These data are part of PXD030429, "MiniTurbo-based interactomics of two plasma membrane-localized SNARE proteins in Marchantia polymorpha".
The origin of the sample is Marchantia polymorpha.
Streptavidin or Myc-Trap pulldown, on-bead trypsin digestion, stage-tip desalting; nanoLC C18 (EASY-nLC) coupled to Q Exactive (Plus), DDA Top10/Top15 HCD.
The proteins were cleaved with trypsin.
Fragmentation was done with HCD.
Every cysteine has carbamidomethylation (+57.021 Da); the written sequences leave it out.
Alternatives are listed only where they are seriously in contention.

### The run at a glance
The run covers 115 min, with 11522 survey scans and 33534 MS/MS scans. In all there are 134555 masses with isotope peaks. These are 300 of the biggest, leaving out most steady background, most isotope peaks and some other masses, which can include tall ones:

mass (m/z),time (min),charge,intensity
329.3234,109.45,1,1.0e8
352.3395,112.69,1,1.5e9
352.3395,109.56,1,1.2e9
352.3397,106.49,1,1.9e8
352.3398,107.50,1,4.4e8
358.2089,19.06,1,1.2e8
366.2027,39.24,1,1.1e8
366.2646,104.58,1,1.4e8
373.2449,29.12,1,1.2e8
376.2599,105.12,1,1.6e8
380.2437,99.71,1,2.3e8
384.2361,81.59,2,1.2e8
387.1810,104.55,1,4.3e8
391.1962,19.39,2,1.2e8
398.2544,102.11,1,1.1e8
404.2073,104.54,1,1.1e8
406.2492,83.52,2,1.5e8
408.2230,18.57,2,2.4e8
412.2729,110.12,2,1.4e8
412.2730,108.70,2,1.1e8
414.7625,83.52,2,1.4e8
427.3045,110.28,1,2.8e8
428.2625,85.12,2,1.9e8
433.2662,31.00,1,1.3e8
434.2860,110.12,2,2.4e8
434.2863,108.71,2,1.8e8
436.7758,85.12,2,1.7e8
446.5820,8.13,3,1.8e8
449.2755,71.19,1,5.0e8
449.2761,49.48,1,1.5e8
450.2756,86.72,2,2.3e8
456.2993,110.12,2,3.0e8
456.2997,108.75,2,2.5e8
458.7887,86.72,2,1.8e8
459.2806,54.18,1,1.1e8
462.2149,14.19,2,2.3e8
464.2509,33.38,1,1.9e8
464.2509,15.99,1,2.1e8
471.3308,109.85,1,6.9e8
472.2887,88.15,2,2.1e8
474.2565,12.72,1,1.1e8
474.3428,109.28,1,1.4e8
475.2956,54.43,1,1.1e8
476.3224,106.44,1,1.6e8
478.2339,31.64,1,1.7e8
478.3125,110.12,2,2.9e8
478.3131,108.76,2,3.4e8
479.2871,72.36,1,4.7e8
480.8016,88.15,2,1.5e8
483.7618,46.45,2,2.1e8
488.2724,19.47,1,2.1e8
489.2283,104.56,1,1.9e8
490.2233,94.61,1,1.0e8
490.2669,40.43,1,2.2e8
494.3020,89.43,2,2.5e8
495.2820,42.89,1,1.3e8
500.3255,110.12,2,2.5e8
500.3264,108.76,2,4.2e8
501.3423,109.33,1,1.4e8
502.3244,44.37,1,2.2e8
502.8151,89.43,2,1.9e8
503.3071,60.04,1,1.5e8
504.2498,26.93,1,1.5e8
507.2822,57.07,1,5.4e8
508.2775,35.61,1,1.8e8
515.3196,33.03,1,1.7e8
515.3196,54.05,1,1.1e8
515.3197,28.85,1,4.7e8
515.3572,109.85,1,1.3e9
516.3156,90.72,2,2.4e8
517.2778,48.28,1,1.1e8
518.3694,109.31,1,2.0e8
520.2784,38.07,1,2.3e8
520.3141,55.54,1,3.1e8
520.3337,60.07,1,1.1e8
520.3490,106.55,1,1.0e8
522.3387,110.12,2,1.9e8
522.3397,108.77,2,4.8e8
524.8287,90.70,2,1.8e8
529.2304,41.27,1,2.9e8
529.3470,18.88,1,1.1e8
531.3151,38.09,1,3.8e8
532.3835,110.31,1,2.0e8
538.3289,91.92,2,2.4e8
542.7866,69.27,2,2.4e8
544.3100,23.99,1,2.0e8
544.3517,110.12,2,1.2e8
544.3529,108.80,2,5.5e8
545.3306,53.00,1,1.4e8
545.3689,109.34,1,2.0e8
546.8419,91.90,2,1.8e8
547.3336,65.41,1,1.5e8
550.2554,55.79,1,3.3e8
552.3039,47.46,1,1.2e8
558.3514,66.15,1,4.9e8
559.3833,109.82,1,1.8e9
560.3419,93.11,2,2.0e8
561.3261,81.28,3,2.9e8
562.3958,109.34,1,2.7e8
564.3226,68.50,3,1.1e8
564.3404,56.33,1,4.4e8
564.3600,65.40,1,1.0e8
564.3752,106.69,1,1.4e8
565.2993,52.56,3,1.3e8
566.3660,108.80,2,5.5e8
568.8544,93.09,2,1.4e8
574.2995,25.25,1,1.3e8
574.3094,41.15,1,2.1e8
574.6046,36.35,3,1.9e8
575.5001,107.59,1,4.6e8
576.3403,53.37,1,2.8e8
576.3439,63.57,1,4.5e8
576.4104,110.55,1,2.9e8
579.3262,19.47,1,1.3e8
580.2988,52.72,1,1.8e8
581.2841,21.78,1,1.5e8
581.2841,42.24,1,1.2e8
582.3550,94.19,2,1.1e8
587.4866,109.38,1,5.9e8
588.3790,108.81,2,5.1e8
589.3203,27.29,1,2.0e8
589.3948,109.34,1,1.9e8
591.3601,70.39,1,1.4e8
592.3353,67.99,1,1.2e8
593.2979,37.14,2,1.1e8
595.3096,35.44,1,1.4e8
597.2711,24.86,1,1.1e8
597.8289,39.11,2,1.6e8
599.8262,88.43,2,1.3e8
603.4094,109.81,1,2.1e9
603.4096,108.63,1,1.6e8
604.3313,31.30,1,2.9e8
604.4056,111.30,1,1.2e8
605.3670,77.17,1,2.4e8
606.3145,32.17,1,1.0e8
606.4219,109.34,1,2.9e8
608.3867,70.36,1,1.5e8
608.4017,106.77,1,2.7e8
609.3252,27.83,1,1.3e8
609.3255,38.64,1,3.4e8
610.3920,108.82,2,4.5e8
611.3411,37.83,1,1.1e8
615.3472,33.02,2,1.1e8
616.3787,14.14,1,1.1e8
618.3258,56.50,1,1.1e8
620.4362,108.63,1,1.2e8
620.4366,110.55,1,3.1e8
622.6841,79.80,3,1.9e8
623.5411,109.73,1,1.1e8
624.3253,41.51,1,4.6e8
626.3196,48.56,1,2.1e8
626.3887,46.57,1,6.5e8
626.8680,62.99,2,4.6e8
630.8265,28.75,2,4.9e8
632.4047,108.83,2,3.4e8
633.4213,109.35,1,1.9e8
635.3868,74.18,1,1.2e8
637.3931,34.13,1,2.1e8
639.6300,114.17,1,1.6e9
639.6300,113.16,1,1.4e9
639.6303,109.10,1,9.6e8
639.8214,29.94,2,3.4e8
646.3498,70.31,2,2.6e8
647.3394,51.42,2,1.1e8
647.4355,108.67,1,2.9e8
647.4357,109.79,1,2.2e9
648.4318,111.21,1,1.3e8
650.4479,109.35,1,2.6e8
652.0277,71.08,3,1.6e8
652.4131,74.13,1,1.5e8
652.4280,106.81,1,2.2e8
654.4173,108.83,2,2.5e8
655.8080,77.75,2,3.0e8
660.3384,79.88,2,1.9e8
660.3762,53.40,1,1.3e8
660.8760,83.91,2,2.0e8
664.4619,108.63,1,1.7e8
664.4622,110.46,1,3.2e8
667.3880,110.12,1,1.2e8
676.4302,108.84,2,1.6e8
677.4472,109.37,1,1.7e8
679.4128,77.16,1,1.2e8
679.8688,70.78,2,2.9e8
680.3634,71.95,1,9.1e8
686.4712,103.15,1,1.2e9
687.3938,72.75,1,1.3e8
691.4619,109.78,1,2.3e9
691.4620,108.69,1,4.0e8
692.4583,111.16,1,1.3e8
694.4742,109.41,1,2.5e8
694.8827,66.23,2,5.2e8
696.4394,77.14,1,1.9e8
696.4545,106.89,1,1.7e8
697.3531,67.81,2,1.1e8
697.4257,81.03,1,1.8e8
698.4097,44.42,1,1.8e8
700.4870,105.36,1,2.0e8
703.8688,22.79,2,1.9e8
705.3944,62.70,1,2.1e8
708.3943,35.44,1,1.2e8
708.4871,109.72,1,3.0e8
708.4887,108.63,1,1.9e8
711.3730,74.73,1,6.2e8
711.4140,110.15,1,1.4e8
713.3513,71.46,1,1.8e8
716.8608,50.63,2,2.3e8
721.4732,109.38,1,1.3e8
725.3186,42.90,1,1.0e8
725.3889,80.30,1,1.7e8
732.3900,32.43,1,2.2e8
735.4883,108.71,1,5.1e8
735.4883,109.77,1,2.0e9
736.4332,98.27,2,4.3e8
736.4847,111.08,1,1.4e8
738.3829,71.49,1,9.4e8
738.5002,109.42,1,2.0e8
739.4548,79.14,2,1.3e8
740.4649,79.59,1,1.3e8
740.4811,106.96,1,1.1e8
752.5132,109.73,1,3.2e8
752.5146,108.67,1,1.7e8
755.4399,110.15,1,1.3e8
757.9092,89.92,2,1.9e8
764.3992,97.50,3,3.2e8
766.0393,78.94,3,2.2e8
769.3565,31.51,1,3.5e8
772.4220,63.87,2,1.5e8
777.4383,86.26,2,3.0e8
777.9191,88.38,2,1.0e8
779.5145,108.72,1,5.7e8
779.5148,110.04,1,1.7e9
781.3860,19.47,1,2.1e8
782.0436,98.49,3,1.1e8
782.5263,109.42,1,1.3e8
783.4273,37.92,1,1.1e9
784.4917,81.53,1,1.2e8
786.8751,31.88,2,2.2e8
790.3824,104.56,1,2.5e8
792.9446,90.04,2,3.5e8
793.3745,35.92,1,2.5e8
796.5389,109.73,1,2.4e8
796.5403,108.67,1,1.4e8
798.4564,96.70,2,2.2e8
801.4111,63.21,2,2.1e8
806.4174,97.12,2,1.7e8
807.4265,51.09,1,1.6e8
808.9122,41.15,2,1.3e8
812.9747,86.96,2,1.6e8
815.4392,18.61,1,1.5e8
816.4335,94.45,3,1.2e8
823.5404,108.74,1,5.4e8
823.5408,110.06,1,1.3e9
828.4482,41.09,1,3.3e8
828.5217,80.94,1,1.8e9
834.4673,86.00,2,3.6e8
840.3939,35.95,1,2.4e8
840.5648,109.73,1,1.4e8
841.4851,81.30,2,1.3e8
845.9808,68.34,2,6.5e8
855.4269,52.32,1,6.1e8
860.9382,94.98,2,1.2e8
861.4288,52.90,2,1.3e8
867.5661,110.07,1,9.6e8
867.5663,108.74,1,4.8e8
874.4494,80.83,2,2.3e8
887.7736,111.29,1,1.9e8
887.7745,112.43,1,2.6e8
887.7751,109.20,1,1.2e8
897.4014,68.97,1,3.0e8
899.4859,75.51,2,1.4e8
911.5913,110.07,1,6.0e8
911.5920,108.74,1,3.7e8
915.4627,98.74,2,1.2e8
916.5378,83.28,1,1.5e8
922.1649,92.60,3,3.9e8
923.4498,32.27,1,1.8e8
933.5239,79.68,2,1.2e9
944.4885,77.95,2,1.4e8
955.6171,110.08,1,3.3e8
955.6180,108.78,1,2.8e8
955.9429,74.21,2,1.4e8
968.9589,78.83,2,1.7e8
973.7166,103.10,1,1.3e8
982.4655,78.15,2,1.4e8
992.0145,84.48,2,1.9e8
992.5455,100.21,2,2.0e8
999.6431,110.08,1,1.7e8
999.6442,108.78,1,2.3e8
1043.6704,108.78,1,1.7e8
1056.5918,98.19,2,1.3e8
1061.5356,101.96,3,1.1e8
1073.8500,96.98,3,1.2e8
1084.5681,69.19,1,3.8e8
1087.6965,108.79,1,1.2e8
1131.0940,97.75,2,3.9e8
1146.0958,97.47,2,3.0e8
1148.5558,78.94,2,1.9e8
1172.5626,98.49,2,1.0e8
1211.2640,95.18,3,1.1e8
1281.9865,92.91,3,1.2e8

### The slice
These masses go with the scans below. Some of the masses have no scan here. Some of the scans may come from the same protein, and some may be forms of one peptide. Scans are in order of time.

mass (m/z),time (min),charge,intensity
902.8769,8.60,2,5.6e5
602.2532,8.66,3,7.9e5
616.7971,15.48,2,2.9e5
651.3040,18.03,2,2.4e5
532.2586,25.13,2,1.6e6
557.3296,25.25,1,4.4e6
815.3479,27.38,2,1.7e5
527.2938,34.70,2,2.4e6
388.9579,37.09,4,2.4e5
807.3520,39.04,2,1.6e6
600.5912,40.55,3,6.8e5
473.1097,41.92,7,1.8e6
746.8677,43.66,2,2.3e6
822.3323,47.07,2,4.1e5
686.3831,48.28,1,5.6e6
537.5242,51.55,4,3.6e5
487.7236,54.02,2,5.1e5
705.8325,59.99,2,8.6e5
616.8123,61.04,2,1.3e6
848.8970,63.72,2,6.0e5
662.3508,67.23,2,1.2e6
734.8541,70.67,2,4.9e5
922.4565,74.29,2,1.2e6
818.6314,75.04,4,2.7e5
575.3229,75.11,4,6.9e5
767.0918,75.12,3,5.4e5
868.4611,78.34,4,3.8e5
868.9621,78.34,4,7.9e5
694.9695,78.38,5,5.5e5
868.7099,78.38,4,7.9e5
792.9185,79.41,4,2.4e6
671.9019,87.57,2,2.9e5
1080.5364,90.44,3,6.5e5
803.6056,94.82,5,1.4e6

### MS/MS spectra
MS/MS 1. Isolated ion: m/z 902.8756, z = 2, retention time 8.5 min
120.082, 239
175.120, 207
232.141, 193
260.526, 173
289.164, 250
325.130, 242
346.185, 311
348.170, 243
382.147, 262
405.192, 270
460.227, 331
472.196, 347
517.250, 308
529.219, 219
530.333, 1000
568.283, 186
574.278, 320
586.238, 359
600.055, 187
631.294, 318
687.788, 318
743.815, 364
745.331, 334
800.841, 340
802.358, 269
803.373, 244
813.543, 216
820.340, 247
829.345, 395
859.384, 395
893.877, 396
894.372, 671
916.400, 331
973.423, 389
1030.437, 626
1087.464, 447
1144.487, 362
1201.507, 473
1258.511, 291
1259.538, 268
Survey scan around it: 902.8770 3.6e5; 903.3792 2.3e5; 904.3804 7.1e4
Best match: FGGGGGGGGGGGGGGGGGGGGGGGGGGR
Certainty: firm
Other possibilities: none found
Annotated peaks: [(175.12, "y1+"), (232.14, "y2+"), (289.16, "y3+"), (346.19, "y4+"), (460.23, "y6+"), (517.25, "y7+"), (574.28, "y8+"), (631.29, "y9+"), (745.33, "y11+"), (802.36, "y12+"), (859.38, "y13+"), (916.40, "y14+"), (973.42, "y15+"), (1030.44, "y16+"), (1087.46, "y17+"), (1144.49, "y18+"), (1201.51, "y19+"), (743.82, "y24++"), (800.84, "y26++"), (829.35, "y27++"), (472.20, "b7-H2O+"), (529.22, "b8-H2O+"), (586.24, "b9-H2O+"), (893.88, "p-H2O++"), (894.37, "p-NH3++"), (120.08, "Imm-F")]

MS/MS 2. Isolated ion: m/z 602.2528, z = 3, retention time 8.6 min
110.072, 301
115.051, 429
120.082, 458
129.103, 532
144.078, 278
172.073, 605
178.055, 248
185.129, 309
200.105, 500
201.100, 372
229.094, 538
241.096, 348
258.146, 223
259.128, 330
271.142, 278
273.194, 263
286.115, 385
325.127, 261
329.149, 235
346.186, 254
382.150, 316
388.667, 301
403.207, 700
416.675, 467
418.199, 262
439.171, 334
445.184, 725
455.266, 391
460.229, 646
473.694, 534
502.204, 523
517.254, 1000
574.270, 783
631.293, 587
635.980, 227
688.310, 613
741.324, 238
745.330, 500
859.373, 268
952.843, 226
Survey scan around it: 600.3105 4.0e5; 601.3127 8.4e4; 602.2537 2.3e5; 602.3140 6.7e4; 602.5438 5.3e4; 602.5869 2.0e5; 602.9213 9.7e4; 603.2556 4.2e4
Same neutral mass as scan 1, in a different charge state and at about the same time. Shared peaks include that scan's y4+, y6+, y7+, y8+, y9+, y11+ and y13+.
Best match: FGGGGGGGGGGGGGGGGGGGGGGGGGGR
Certainty: good
Other possibilities: none found
Annotated peaks: [(346.19, "y4+"), (403.21, "y5+"), (460.23, "y6+"), (517.25, "y7+"), (259.13, "y7++"), (574.27, "y8+"), (631.29, "y9+"), (688.31, "y10+"), (745.33, "y11+"), (859.37, "y13+"), (172.07, "int(GGG)"), (229.09, "int(GGGG)"), (120.08, "Imm-F")]

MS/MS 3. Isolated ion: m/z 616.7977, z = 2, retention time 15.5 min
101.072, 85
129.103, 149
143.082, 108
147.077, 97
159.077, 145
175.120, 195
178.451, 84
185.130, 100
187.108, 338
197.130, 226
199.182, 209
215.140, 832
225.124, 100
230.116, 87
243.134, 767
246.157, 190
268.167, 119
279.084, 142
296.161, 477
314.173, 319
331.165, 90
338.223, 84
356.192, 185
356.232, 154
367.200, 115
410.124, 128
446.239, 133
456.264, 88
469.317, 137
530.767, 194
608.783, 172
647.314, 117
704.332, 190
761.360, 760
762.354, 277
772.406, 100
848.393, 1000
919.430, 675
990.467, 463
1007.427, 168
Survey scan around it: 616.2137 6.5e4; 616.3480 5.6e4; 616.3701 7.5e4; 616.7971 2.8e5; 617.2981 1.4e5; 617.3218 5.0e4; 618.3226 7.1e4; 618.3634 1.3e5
Best match: ELAASGGNSAEAR
Certainty: firm
Other possibilities: none found
Annotated peaks: [(175.12, "y1+"), (246.16, "y2+"), (446.24, "y4+"), (647.31, "y6+"), (704.33, "y7+"), (761.36, "y8+"), (848.39, "y9+"), (919.43, "y10+"), (990.47, "y11+"), (243.13, "b2+"), (314.17, "b3+"), (225.12, "b2-H2O+"), (296.16, "b3-H2O+"), (367.20, "b4-H2O+"), (215.14, "a2+"), (143.08, "int(AA)"), (159.08, "int(AS)"), (185.13, "int(LA)"), (230.12, "int(AAS)")]

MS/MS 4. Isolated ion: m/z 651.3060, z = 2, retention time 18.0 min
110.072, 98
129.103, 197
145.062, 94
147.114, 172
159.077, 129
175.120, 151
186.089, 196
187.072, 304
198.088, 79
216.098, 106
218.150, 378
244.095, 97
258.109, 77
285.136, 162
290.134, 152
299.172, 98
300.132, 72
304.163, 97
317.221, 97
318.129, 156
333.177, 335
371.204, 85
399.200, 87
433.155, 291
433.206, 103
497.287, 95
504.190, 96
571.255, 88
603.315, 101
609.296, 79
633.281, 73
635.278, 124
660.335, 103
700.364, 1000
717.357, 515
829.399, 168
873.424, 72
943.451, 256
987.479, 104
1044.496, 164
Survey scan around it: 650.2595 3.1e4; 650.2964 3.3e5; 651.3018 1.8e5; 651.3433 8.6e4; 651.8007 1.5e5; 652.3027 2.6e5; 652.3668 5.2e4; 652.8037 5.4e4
Best match: DAAGGGGVGGGGGDAVK
Certainty: firm
Other possibilities: none found
Annotated peaks: [(147.11, "y1+"), (317.22, "y3+"), (603.32, "y7+"), (660.34, "y8+"), (717.36, "y9+"), (987.48, "y13+"), (187.07, "b2+"), (258.11, "b3+"), (129.10, "y1-H2O+"), (159.08, "a2+"), (186.09, "int(AGG)"), (244.10, "int(GDA)")]

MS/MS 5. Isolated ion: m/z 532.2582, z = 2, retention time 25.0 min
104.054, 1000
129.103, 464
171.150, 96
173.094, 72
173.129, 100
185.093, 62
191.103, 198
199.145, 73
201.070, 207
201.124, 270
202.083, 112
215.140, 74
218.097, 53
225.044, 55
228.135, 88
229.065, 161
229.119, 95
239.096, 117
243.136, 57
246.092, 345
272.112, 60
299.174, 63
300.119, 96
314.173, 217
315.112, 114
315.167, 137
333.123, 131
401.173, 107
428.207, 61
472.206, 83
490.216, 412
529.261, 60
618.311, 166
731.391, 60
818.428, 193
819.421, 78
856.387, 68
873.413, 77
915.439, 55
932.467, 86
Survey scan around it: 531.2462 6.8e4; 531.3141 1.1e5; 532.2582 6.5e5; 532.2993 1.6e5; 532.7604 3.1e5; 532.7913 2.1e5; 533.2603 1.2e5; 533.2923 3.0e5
Best match: unassigned

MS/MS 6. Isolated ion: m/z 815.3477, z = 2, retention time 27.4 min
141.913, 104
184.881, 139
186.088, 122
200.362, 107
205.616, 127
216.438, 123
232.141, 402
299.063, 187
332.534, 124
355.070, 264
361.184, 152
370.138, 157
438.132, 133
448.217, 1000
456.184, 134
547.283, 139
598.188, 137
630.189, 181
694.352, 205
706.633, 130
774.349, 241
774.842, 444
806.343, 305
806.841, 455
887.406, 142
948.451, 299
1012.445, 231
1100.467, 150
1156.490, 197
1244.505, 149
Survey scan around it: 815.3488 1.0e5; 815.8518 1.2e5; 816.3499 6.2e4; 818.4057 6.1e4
Best match: QGSGGSGSGGGM[Oxidation]FVSEGR
Certainty: good
Other possibilities: none found
Annotated peaks: [(232.14, "y2+"), (361.18, "y3+"), (448.22, "y4+"), (547.28, "y5+"), (694.35, "y6+"), (1012.45, "y10+"), (1156.49, "y12+"), (186.09, "b2+"), (948.45, "y10-CH4SO+"), (370.14, "b5-NH3+"), (456.18, "b6-H2O+"), (806.34, "p-H2O++"), (806.84, "p-NH3++")]

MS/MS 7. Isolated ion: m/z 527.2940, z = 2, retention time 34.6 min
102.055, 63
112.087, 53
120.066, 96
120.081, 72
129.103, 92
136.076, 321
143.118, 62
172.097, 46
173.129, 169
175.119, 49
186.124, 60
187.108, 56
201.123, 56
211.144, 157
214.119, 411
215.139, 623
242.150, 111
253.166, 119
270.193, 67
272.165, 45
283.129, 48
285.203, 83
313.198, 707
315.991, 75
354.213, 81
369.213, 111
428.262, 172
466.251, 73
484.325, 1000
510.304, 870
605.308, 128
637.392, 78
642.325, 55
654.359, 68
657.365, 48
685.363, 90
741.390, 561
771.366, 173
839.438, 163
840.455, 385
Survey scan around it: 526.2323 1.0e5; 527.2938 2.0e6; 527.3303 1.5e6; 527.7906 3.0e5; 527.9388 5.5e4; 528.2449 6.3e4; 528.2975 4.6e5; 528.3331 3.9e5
Best match: GGVVSREPGPV
Certainty: good
Other possibilities: none found
Annotated peaks: [(215.14, "y2+"), (369.21, "y4+"), (654.36, "y6+"), (741.39, "y7+"), (840.46, "y8+"), (214.12, "b3+"), (685.36, "b7+"), (839.44, "b9+"), (186.12, "a3+"), (657.37, "a7+"), (102.06, "Imm-E"), (112.09, "Imm-R-NH3")]

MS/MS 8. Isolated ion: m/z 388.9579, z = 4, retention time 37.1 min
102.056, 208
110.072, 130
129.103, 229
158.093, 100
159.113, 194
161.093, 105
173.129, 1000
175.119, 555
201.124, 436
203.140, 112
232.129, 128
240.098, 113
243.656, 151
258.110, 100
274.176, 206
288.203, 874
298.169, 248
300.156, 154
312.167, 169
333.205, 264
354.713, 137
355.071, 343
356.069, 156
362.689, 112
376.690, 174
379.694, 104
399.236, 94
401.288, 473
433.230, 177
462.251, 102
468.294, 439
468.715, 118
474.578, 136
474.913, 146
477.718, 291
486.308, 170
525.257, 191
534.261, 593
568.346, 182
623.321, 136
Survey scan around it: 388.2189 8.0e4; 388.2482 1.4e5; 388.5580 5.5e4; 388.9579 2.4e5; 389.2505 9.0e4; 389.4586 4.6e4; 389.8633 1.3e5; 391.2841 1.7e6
Best match: LSIREHESDPTLR
Certainty: good
Other possibilities: none found
Annotated peaks: [(175.12, "y1+"), (288.20, "y2+"), (486.31, "y4+"), (243.66, "y4++"), (201.12, "b2+"), (433.23, "b7++"), (534.26, "b9++"), (158.09, "y1-NH3+"), (468.29, "y4-H2O+"), (525.26, "b9-H2O++"), (173.13, "a2+"), (399.24, "int(IRE)"), (102.06, "Imm-E"), (110.07, "Imm-H")]

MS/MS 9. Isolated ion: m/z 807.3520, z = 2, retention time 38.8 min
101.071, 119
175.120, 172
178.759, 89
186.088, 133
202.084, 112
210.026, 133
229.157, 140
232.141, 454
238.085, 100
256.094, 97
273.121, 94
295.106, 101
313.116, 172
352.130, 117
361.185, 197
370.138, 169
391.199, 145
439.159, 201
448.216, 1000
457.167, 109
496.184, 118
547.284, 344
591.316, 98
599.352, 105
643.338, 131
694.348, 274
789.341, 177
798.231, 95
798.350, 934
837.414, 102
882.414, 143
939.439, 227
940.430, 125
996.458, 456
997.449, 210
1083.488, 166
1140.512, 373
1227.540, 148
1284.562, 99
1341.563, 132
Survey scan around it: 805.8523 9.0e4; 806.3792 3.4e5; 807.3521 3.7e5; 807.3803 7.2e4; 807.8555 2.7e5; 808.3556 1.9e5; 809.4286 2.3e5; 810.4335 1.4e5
Compared with scan 6, this peptide measures about 15.99 Da lighter. Shared peaks include scan 6's b2+, y2+, y3+, y4+, y5+ and y6+. Moved by the same mass: that scan's y10+ to 996.46, y12+ to 1140.51.
Best match: QGSGGSGSGGGMFVSEGR
Certainty: firm
Other possibilities: none found
Annotated peaks: [(175.12, "y1+"), (232.14, "y2+"), (361.19, "y3+"), (448.22, "y4+"), (547.28, "y5+"), (694.35, "y6+"), (882.41, "y8+"), (939.44, "y9+"), (996.46, "y10+"), (1083.49, "y11+"), (1140.51, "y12+"), (1227.54, "y13+"), (1284.56, "y14+"), (186.09, "b2+"), (273.12, "b3+"), (256.09, "b3-NH3+"), (313.12, "b4-NH3+"), (370.14, "b5-NH3+"), (457.17, "b6-NH3+"), (101.07, "a1+"), (798.35, "p-H2O++"), (202.08, "int(GSG)")]

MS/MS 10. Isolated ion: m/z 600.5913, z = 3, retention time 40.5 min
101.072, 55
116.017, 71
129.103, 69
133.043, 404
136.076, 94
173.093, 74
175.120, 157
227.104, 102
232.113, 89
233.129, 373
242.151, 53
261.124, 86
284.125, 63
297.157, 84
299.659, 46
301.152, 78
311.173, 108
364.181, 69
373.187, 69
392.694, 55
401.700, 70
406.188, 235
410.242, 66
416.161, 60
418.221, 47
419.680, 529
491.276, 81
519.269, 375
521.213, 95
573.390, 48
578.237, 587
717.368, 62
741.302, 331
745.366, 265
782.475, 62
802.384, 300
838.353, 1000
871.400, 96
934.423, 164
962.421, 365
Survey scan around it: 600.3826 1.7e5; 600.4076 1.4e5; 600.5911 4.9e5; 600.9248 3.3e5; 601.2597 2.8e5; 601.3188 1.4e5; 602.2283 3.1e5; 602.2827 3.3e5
Best match: RFNTPEGCPYGDACR
Certainty: firm
Other possibilities: none found
Annotated peaks: [(175.12, "y1+"), (406.19, "y3+"), (521.21, "y4+"), (578.24, "y5+"), (741.30, "y6+"), (838.35, "y7+"), (419.68, "y7++"), (418.22, "b3+"), (519.27, "b4+"), (745.37, "b6+"), (373.19, "b6++"), (802.38, "b7+"), (401.70, "b7++"), (962.42, "b8+"), (299.66, "b5-H2O++"), (364.18, "b6-H2O++"), (392.69, "b7-H2O++"), (491.28, "a4+"), (717.37, "a6+"), (934.42, "a8+"), (227.10, "int(PE)"), (233.13, "int(PY-CO)"), (261.12, "int(PY)"), (284.13, "int(PEG)"), (133.04, "Imm-C(cam)"), (136.08, "Imm-Y")]

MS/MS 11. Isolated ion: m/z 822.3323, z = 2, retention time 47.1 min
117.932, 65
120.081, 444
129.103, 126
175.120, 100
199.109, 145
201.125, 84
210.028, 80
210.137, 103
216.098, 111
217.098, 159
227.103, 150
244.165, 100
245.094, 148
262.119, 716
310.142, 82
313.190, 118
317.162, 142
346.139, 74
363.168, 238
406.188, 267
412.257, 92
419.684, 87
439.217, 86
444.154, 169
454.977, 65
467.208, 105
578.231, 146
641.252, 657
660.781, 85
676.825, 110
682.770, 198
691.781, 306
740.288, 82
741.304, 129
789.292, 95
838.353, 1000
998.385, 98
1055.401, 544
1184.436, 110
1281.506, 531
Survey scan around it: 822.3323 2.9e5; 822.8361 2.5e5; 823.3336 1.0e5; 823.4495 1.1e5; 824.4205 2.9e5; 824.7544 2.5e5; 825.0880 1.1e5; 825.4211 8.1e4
Compared with scan 10, this peptide measures about 156.10 Da lighter. The peaks in common include scan 10's y1+, y3+, y5+, y6+, y7+ and y7++. Moved by the same mass: scan 10's b3+ to 262.12 (b2+ here), b4+ to 363.17 (b3+ here).
Best match: FNTPEGCPYGDACR
Certainty: firm
Other possibilities: none found
Annotated peaks: [(175.12, "y1+"), (406.19, "y3+"), (578.23, "y5+"), (741.30, "y6+"), (838.35, "y7+"), (419.68, "y7++"), (998.39, "y8+"), (1055.40, "y9+"), (1184.44, "y10+"), (1281.51, "y11+"), (641.25, "y11++"), (691.78, "y12++"), (262.12, "b2+"), (363.17, "b3+"), (682.77, "y12-H2O++"), (740.29, "y13-NH3++"), (245.09, "b2-NH3+"), (346.14, "b3-NH3+"), (789.29, "b7-NH3+"), (199.11, "int(TP)"), (216.10, "int(NT)"), (227.10, "int(PE)"), (444.15, "int(PEGC)"), (120.08, "Imm-F")]

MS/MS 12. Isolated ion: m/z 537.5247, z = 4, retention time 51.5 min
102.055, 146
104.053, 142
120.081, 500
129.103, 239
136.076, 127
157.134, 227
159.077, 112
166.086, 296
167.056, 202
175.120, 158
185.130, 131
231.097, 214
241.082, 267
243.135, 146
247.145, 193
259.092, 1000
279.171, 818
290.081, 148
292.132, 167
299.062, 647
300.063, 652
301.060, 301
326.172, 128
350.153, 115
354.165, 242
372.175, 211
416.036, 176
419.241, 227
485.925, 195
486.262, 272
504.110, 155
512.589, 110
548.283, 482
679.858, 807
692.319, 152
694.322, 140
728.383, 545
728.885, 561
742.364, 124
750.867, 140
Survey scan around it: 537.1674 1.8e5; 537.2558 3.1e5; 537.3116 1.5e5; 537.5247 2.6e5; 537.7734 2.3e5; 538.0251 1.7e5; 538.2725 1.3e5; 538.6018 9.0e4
Best match: KSTSSSNPPERESLVEFPR
Certainty: good
Other possibilities: none found
Annotated peaks: [(175.12, "y1+"), (419.24, "y3+"), (548.28, "y4+"), (679.86, "y11++"), (728.38, "y12++"), (485.93, "y12+++"), (692.32, "b7+"), (694.32, "b13++"), (750.87, "b14++"), (742.36, "b14-NH3++"), (102.06, "Imm-E"), (120.08, "Imm-F"), (486.26, "y12+++ iso1"), (728.89, "y12++ iso1")]

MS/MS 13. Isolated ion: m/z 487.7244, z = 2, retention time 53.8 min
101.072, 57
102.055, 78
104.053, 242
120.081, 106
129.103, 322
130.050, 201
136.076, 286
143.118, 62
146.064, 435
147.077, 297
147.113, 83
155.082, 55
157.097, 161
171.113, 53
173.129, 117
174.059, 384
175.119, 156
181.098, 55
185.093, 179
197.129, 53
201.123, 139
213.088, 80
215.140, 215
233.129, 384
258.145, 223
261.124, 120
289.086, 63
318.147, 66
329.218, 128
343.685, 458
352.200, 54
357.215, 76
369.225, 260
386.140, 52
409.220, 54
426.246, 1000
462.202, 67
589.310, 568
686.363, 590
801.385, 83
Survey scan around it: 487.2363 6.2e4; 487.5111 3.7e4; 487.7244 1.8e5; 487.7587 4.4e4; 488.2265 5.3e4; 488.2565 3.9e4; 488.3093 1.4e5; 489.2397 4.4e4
Best match: [Acetyl]-MDPYGPPR
Certainty: firm
Other possibilities: none found
Annotated peaks: [(175.12, "y1+"), (369.23, "y3+"), (426.25, "y4+"), (589.31, "y5+"), (686.36, "y6+"), (343.69, "y6++"), (801.39, "y7+"), (174.06, "b1+"), (289.09, "b2+"), (386.14, "b3+"), (352.20, "y3-NH3+"), (409.22, "y4-NH3+"), (146.06, "a1+"), (155.08, "int(GP)"), (185.09, "int(DP-CO)"), (213.09, "int(DP)"), (233.13, "int(PY-CO)"), (261.12, "int(PY)"), (318.15, "int(PYG)"), (104.05, "Imm-M"), (136.08, "Imm-Y")]

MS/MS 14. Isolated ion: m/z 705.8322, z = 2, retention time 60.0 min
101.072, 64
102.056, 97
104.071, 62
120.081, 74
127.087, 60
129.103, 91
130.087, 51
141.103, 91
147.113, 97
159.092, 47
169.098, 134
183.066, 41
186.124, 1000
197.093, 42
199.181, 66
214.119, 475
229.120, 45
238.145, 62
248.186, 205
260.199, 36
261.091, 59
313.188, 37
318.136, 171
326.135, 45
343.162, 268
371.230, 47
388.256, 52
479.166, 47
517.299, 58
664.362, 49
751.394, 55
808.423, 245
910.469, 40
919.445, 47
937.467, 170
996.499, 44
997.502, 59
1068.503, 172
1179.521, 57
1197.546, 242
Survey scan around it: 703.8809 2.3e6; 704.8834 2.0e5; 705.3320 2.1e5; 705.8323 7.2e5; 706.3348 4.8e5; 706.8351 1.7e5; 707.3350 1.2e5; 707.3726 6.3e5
Best match: NVEMEGSFEQIK
Certainty: firm
Other possibilities: none found
Annotated peaks: [(147.11, "y1+"), (260.20, "y2+"), (388.26, "y3+"), (517.30, "y4+"), (664.36, "y5+"), (751.39, "y6+"), (808.42, "y7+"), (937.47, "y8+"), (1068.50, "y9+"), (1197.55, "y10+"), (214.12, "b2+"), (343.16, "b3+"), (129.10, "y1-H2O+"), (130.09, "y1-NH3+"), (371.23, "y3-NH3+"), (919.45, "y8-H2O+"), (197.09, "b2-NH3+"), (326.14, "b3-NH3+"), (186.12, "a2+"), (229.12, "int(VE)"), (261.09, "int(EM)"), (101.07, "Imm-Q"), (102.06, "Imm-E"), (120.08, "Imm-F")]

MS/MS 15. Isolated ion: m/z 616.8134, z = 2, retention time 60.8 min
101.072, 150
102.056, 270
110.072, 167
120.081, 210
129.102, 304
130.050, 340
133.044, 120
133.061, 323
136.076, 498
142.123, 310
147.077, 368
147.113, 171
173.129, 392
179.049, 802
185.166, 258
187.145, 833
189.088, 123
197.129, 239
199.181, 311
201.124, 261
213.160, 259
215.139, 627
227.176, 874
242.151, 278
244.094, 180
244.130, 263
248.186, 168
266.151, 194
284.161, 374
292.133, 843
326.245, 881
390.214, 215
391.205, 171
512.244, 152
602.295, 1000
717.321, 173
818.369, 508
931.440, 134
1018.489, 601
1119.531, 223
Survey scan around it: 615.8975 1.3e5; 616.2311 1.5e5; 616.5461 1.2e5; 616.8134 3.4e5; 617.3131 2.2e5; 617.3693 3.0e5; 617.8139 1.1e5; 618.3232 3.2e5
Best match: ITSITDPDGWK
Certainty: firm
Other possibilities: none found
Annotated peaks: [(147.11, "y1+"), (390.21, "y3+"), (602.30, "y5+"), (717.32, "y6+"), (818.37, "y7+"), (1018.49, "y9+"), (1119.53, "y10+"), (215.14, "b2+"), (129.10, "y1-H2O+"), (197.13, "b2-H2O+"), (284.16, "b3-H2O+"), (187.15, "a2+")]

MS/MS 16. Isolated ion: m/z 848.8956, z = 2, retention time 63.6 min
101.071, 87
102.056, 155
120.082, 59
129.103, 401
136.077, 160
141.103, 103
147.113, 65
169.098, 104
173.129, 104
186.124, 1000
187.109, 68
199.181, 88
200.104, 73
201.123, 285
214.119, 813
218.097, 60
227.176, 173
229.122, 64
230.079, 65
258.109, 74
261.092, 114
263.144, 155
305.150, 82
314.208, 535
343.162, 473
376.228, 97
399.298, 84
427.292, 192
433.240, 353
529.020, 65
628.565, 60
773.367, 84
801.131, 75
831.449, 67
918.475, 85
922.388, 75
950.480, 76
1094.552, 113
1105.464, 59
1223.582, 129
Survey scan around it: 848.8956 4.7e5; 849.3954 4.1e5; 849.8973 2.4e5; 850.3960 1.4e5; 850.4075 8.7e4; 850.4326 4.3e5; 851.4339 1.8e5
Relative to scan 14, this peptide measures about 286.13 Da heavier. Recurring here: that scan's b2+ and b3+. Moved by the same mass: that scan's y1+ to 433.24 (y4+ here), y5+ to 950.48 (y8+ here), y7+ to 1094.55 (y10+ here), y8+ to 1223.58 (y11+ here).
Best match: NVEMEGSFEQIKQAS
Certainty: firm
Other possibilities: none found
Annotated peaks: [(305.15, "y3+"), (433.24, "y4+"), (950.48, "y8+"), (1094.55, "y10+"), (1223.58, "y11+"), (214.12, "b2+"), (343.16, "b3+"), (186.12, "a2+"), (200.10, "int(QA)"), (258.11, "int(EQ)"), (261.09, "int(EM)"), (101.07, "Imm-Q"), (102.06, "Imm-E"), (120.08, "Imm-F")]

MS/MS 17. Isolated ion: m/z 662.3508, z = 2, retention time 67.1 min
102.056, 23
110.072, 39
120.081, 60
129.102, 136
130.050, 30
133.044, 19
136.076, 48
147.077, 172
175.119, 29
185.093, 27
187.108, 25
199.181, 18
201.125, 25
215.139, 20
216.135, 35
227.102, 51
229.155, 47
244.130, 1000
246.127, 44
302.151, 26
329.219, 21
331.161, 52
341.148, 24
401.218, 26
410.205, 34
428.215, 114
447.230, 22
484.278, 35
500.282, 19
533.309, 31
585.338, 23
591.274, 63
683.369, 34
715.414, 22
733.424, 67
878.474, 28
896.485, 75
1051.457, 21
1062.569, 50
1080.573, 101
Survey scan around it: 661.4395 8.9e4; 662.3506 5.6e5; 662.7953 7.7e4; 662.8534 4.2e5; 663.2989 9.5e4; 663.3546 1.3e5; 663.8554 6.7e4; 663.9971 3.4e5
Best match: unidentified

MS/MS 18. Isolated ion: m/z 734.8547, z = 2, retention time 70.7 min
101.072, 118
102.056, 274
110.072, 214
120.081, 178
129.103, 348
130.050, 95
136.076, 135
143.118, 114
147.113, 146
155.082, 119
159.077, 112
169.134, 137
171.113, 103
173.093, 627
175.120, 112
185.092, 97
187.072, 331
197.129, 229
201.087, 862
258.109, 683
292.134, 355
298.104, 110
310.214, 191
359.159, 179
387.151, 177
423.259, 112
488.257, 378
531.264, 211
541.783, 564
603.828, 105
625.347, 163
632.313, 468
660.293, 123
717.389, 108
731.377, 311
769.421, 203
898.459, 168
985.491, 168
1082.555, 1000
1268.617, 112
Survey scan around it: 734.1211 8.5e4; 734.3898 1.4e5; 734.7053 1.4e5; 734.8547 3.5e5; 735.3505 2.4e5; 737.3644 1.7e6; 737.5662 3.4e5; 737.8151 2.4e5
Best match: AEGEPSEGFAAYIK
Certainty: firm
Other possibilities: none found
Annotated peaks: [(147.11, "y1+"), (423.26, "y3+"), (769.42, "y7+"), (898.46, "y8+"), (985.49, "y9+"), (1082.56, "y10+"), (541.78, "y10++"), (1268.62, "y12+"), (201.09, "b2+"), (258.11, "b3+"), (387.15, "b4+"), (129.10, "y1-H2O+"), (173.09, "a2+"), (359.16, "a4+"), (159.08, "int(EG-CO)"), (185.09, "int(PS)"), (187.07, "int(EG)"), (102.06, "Imm-E"), (120.08, "Imm-F"), (136.08, "Imm-Y")]

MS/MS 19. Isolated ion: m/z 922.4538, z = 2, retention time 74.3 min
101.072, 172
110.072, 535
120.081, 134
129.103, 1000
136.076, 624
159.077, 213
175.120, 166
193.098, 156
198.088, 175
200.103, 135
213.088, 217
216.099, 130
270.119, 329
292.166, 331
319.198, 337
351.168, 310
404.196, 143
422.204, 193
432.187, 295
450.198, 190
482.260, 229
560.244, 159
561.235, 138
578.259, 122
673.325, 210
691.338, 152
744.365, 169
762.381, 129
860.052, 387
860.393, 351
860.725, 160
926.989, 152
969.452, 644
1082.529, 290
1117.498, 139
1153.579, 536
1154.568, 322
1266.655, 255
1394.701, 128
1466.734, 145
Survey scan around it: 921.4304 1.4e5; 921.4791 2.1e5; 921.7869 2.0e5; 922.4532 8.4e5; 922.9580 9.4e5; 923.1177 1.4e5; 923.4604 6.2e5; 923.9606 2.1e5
Best match: GTGYAQIAIGTDDVYKTA
Certainty: firm
Other possibilities: none found
Annotated peaks: [(319.20, "y3+"), (482.26, "y4+"), (969.45, "y9+"), (1082.53, "y10+"), (1153.58, "y11+"), (1266.66, "y12+"), (1394.70, "y13+"), (159.08, "b2+"), (216.10, "b3+"), (450.20, "b5+"), (578.26, "b6+"), (691.34, "b7+"), (762.38, "b8+"), (198.09, "b3-H2O+"), (432.19, "b5-H2O+"), (560.24, "b6-H2O+"), (561.24, "b6-NH3+"), (673.33, "b7-H2O+"), (744.37, "b8-H2O+"), (422.20, "a5+"), (200.10, "int(AQ)"), (292.17, "int(YK)"), (101.07, "Imm-Q"), (136.08, "Imm-Y")]

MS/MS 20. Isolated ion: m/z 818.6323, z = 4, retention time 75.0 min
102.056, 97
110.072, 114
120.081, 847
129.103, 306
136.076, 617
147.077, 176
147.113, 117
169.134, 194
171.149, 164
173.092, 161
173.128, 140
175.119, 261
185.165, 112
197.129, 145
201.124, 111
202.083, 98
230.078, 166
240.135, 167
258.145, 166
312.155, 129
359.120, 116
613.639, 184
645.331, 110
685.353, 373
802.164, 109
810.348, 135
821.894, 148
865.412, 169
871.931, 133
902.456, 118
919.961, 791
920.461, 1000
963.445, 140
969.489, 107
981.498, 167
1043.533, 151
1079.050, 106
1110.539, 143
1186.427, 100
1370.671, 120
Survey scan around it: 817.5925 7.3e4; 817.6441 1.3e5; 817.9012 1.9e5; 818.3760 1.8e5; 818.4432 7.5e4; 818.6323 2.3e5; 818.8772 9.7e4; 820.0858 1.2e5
Best match: NDEFESETYAFVPVDSAPPKEEEEEVKR isolated at M+1
Certainty: good
Other possibilities: none found
Annotated peaks: [(175.12, "y1+"), (685.35, "y11++"), (821.89, "y14++"), (919.96, "y16++"), (613.64, "y16+++"), (969.49, "y17++"), (230.08, "b2+"), (359.12, "b3+"), (202.08, "a2+"), (169.13, "int(VP-CO)"), (197.13, "int(VP)"), (240.14, "int(KE-H2O)"), (258.15, "int(KE)"), (312.16, "int(PVD)"), (102.06, "Imm-E"), (120.08, "Imm-F"), (136.08, "Imm-Y"), (920.46, "y16++ iso1")]

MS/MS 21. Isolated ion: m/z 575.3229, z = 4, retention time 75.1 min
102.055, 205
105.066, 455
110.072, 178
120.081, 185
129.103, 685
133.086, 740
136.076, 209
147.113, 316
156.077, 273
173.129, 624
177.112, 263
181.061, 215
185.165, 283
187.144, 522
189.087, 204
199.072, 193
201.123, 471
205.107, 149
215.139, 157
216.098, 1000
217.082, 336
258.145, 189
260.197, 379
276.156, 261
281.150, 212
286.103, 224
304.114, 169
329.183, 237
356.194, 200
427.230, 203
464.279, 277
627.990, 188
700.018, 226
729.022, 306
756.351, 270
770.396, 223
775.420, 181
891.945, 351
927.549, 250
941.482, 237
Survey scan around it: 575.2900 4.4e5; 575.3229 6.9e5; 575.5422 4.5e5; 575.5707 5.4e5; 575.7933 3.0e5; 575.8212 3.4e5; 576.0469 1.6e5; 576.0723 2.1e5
Best match: SQLVSIKDGQEVSPDVIKDLK
Certainty: good
Other possibilities: none found
Annotated peaks: [(147.11, "y1+"), (260.20, "y2+"), (927.55, "y8+"), (464.28, "y8++"), (216.10, "b2+"), (329.18, "b3+"), (129.10, "y1-H2O+"), (199.07, "b2-NH3+"), (102.06, "Imm-E")]

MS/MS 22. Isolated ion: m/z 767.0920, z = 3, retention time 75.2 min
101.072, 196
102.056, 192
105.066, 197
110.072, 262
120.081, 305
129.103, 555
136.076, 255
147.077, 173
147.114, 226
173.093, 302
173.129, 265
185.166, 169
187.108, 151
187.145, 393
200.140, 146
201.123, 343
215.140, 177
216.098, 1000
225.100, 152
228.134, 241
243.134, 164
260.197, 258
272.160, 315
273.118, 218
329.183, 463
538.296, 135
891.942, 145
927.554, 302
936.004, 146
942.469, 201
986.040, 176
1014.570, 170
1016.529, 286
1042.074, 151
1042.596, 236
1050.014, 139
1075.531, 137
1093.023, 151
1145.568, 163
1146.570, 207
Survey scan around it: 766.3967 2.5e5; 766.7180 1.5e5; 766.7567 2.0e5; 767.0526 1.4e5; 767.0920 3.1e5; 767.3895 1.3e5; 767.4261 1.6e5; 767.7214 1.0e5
Best match: SQLVSIKDGQEVSPDVIKDLK isolated at M+1
Certainty: good
Other possibilities: none found
Annotated peaks: [(147.11, "y1+"), (260.20, "y2+"), (927.55, "y8+"), (1014.57, "y9+"), (936.00, "y17++"), (1042.07, "y19++"), (216.10, "b2+"), (329.18, "b3+"), (129.10, "y1-H2O+"), (101.07, "Imm-Q"), (102.06, "Imm-E")]

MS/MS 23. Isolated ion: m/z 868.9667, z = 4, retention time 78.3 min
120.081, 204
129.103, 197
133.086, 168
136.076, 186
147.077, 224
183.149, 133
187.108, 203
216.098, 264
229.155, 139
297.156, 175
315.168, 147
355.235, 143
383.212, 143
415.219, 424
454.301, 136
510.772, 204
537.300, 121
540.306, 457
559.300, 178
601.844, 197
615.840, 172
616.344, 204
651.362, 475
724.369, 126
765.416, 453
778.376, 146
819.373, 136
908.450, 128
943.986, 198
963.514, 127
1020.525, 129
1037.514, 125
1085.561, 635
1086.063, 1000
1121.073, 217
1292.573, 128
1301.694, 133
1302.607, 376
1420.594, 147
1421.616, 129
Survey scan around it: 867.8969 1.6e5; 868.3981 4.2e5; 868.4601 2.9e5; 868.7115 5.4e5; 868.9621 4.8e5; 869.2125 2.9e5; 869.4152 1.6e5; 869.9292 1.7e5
Best match: FRHVPGAPTGPIAPSVASLSLLPEKESSGGGNANR isolated at M+2
Certainty: good
Other possibilities: none found
Annotated peaks: [(819.37, "y9+"), (1302.61, "y13+"), (908.45, "y18++"), (943.99, "y19++"), (1085.56, "y22++"), (1121.07, "y23++"), (540.31, "b4+"), (765.42, "b7+"), (383.21, "b7++"), (963.51, "b9+"), (1020.53, "b10+"), (510.77, "b10++"), (559.30, "b11++"), (615.84, "b12++"), (1301.69, "b13+"), (651.36, "b13++"), (187.11, "int(SV)"), (537.30, "int(PTGPIA)"), (120.08, "Imm-F"), (616.34, "b12++ iso1"), (1086.06, "y22++ iso1")]

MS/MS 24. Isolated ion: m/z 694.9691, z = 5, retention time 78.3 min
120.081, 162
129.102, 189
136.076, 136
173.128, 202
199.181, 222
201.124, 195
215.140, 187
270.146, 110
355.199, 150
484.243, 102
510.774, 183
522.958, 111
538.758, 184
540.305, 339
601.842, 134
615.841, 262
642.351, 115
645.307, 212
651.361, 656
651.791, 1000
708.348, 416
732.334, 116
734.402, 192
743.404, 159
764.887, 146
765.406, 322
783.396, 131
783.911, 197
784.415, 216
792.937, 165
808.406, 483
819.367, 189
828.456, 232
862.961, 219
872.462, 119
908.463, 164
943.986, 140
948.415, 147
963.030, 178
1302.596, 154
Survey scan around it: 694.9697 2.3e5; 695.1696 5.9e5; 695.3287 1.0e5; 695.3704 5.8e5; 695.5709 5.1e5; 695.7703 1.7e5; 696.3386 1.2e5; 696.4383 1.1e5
Best match: FRHVPGAPTGPIAPSVASLSLLPEKESSGGGNANR
Certainty: firm
Other possibilities: none found
Annotated peaks: [(645.31, "y7+"), (732.33, "y8+"), (819.37, "y9+"), (948.42, "y10+"), (538.76, "y11++"), (1302.60, "y13+"), (708.35, "y14++"), (764.89, "y15++"), (808.41, "y16++"), (908.46, "y18++"), (943.99, "y19++"), (540.31, "b4+"), (510.77, "b10++"), (615.84, "b12++"), (651.36, "b13++"), (743.40, "b15++"), (792.94, "b16++"), (828.46, "b17++"), (642.35, "b13-H2O++"), (734.40, "b15-H2O++"), (862.96, "b18-H2O++"), (963.03, "b20-H2O++"), (173.13, "int(SL-CO)"), (201.12, "int(SL)"), (270.15, "int(APT)"), (355.20, "int(PEK)"), (484.24, "int(PEKE)"), (120.08, "Imm-F")]

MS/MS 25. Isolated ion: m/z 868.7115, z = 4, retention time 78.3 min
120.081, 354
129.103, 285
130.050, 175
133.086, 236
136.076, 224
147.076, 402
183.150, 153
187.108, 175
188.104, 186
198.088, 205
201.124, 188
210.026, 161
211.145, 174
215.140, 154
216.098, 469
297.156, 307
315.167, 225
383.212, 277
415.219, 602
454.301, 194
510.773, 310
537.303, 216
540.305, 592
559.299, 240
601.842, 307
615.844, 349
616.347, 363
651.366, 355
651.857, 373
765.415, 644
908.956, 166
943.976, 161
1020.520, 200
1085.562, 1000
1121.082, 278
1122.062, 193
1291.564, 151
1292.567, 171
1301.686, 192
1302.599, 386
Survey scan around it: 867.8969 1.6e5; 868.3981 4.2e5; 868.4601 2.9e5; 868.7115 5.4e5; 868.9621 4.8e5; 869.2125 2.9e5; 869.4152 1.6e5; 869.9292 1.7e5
Best match: FRHVPGAPTGPIAPSVASLSLLPEKESSGGGNANR isolated at M+1
Certainty: tentative
Other possibilities: none found
Annotated peaks: [(1302.60, "y13+"), (943.98, "y19++"), (1085.56, "y22++"), (1121.08, "y23++"), (540.31, "b4+"), (765.42, "b7+"), (383.21, "b7++"), (1020.52, "b10+"), (510.77, "b10++"), (559.30, "b11++"), (615.84, "b12++"), (1301.69, "b13+"), (651.37, "b13++"), (183.15, "int(PI-CO)"), (187.11, "int(SV)"), (201.12, "int(SL)"), (211.15, "int(PI)"), (537.30, "int(PTGPIA)"), (120.08, "Imm-F"), (616.35, "b12++ iso1")]

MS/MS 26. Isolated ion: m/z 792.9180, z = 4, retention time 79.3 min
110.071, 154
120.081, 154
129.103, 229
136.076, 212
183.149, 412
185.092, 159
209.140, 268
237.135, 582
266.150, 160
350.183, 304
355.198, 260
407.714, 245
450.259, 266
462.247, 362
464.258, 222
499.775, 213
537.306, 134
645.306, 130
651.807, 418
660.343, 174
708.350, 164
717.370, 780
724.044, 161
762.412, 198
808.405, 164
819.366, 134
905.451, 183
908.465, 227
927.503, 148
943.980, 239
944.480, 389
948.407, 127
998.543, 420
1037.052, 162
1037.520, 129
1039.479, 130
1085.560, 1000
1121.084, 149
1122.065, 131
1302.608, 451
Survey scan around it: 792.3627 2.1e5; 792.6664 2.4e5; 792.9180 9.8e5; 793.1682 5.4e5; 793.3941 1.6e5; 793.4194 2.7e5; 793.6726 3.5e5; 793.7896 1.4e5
Best match: HVPGAPTGPIAPSVASLSLLPEKESSGGGNANR isolated at M+1
Certainty: firm
Other possibilities: none found
Annotated peaks: [(645.31, "y7+"), (819.37, "y9+"), (948.41, "y10+"), (1302.61, "y13+"), (651.81, "y13++"), (708.35, "y14++"), (808.41, "y16++"), (908.47, "y18++"), (943.98, "y19++"), (1085.56, "y22++"), (724.04, "y22+++"), (1121.08, "y23++"), (237.14, "b2+"), (462.25, "b5+"), (660.34, "b7+"), (717.37, "b8+"), (407.71, "b9++"), (927.50, "b10+"), (464.26, "b10++"), (998.54, "b11+"), (499.78, "b11++"), (350.18, "b8-H2O++"), (209.14, "a2+"), (185.09, "int(PS)"), (355.20, "int(PEK)"), (537.31, "int(PTGPIA)"), (110.07, "Imm-H"), (944.48, "y19++ iso1")]

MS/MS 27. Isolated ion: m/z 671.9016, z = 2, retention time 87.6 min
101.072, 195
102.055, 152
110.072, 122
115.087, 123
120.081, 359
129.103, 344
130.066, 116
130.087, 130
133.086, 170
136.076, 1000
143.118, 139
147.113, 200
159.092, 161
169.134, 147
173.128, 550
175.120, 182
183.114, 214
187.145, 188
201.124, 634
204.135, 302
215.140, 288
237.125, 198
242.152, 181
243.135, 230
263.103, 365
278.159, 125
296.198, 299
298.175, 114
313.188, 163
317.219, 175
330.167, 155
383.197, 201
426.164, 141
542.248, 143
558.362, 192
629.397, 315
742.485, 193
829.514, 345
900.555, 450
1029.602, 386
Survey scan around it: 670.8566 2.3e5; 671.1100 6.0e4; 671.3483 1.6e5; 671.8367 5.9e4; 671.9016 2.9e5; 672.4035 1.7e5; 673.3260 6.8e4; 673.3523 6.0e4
Best match: ISIEASLAGAIIGK
Certainty: firm
Other possibilities: none found
Annotated peaks: [(147.11, "y1+"), (204.14, "y2+"), (317.22, "y3+"), (558.36, "y6+"), (629.40, "y7+"), (742.49, "y8+"), (829.51, "y9+"), (900.56, "y10+"), (1029.60, "y11+"), (201.12, "b2+"), (129.10, "y1-H2O+"), (130.09, "y1-NH3+"), (183.11, "b2-H2O+"), (296.20, "b3-H2O+"), (173.13, "a2+"), (215.14, "int(IE-CO)"), (242.15, "int(LAG)"), (243.14, "int(IE)"), (313.19, "int(LAGA)"), (330.17, "int(SIE)"), (102.06, "Imm-E")]

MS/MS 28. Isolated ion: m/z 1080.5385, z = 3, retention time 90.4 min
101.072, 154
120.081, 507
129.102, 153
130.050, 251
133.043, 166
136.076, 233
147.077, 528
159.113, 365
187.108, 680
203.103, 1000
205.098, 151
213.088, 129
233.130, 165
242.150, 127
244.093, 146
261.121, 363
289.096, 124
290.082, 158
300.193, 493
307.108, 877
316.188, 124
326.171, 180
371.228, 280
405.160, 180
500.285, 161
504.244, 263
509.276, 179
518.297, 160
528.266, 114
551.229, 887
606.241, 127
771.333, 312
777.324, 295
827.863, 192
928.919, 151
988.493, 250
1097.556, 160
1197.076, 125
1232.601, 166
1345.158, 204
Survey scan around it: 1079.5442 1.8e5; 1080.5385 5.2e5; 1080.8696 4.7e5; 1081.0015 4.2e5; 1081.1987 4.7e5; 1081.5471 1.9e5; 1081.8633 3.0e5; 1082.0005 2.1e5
Best match: SVIAFVDDPDGYKFELIQRPATPEPFCQ
Certainty: good
Other possibilities: none found
Annotated peaks: [(147.08, "y1+"), (307.11, "y2+"), (551.23, "y4+"), (777.32, "y6+"), (1197.08, "y20++"), (187.11, "b2+"), (300.19, "b3+"), (371.23, "b4+"), (518.30, "b5+"), (1097.56, "b19++"), (130.05, "y1-NH3+"), (289.10, "y2-H2O+"), (290.08, "y2-NH3+"), (500.29, "b5-H2O+"), (159.11, "a2+"), (213.09, "int(DP)"), (242.15, "int(IQ)"), (405.16, "int(PFC)"), (101.07, "Imm-Q"), (120.08, "Imm-F"), (133.04, "Imm-C(cam)"), (136.08, "Imm-Y")]

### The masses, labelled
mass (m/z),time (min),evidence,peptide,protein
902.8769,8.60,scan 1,FGGGGGGGGGGGGGGGGGGGGGGGGGGR,C3H1-type domain-containing protein (A0A2R6X7V9)
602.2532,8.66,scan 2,FGGGGGGGGGGGGGGGGGGGGGGGGGGR,C3H1-type domain-containing protein (A0A2R6X7V9)
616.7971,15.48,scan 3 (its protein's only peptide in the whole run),ELAASGGNSAEAR,"Protein CHUP1, chloroplastic (A0A176WMQ7) (rests on one peptide)"
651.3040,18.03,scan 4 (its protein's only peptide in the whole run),DAAGGGGVGGGGGDAVK,RRM domain-containing protein (A0A176VRX0) (rests on one peptide)
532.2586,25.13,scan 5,no label,-
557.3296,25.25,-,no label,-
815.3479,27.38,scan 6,QGSGGSGSGGGM[Oxidation]FVSEGR,C3H1-type domain-containing protein (A0A2R6X7V9)
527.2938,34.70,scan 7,GGVVSREPGPV,Lactoylglutathione lyase (A0A176VLZ5)
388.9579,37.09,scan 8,LSIREHESDPTLR,C3H1-type domain-containing protein (A0A2R6X7V9)
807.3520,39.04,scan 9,QGSGGSGSGGGMFVSEGR,C3H1-type domain-containing protein (A0A2R6X7V9)
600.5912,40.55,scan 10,RFNTPEGCPYGDACR,C3H1-type domain-containing protein (A0A2R6X7V9)
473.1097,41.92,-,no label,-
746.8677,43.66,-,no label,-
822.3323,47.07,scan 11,FNTPEGCPYGDACR,C3H1-type domain-containing protein (A0A2R6X7V9)
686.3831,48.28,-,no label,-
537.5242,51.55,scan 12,KSTSSSNPPERESLVEFPR,C3H1-type domain-containing protein (A0A2R6X7V9)
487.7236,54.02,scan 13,[Acetyl]-MDPYGPPR,C3H1-type domain-containing protein (A0A2R6X7V9)
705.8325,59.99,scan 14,NVEMEGSFEQIK,C3H1-type domain-containing protein (A0A2R6X7V9)
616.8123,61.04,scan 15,ITSITDPDGWK,Lactoylglutathione lyase (A0A176VLZ5)
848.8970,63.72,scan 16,NVEMEGSFEQIKQAS,C3H1-type domain-containing protein (A0A2R6X7V9)
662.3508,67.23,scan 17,no label,-
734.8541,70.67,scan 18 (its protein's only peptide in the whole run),AEGEPSEGFAAYIK,phosphoethanolamine N-methyltransferase (A0A176VWV5) (rests on one peptide)
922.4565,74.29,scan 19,GTGYAQIAIGTDDVYKTA,Lactoylglutathione lyase (A0A176VLZ5)
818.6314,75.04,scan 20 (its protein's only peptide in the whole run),NDEFESETYAFVPVDSAPPKEEEEEVKR isolated at M+1,"Protein CHUP1, chloroplastic (A0A176WMQ7) (rests on one peptide)"
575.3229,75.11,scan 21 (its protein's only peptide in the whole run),SQLVSIKDGQEVSPDVIKDLK,phenylalanine--tRNA ligase (A0A176WRT3) (rests on one peptide)
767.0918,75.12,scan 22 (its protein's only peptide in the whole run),SQLVSIKDGQEVSPDVIKDLK isolated at M+1,phenylalanine--tRNA ligase (A0A176WRT3) (rests on one peptide)
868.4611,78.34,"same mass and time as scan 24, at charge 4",FRHVPGAPTGPIAPSVASLSLLPEKESSGGGNANR,C3H1-type domain-containing protein (A0A2R6X7V9)
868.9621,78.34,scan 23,FRHVPGAPTGPIAPSVASLSLLPEKESSGGGNANR isolated at M+2,C3H1-type domain-containing protein (A0A2R6X7V9)
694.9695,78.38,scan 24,FRHVPGAPTGPIAPSVASLSLLPEKESSGGGNANR,C3H1-type domain-containing protein (A0A2R6X7V9)
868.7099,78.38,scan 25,FRHVPGAPTGPIAPSVASLSLLPEKESSGGGNANR isolated at M+1 (uncertain),"C3H1-type domain-containing protein (A0A2R6X7V9), if the peptide is right"
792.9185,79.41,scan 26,HVPGAPTGPIAPSVASLSLLPEKESSGGGNANR isolated at M+1,C3H1-type domain-containing protein (A0A2R6X7V9)
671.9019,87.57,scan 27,ISIEASLAGAIIGK,C3H1-type domain-containing protein (A0A2R6X7V9)
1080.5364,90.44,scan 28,SVIAFVDDPDGYKFELIQRPATPEPFCQ,Lactoylglutathione lyase (A0A176VLZ5)
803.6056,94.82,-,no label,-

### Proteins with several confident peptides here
- Scans 1, 2, 6, 8, 9, 10, 11, 12, 13, 14, 16, 23, 24, 26 and 27: 12 peptides of C3H1-type domain-containing protein (MARPO_0031s0160, A0A2R6X7V9). These scans cover residues 1-8, 36-85, 213-231, 246-291, 321-334 and 350-377 of its 437 residues. Scan 25 may belong here too.
- Scans 3 and 20: 2 peptides of Protein CHUP1, chloroplastic (AXG93_1593s1130, A0A176WMQ7). These scans cover residues 41-68 and 804-816 of its 1056 residues.
- Scans 7, 15, 19 and 28: 4 peptides of Lactoylglutathione lyase (AXG93_939s1370, A0A176VLZ5). These scans cover residues 193-203, 208-235, 299-316 and 340-350 of its 364 residues.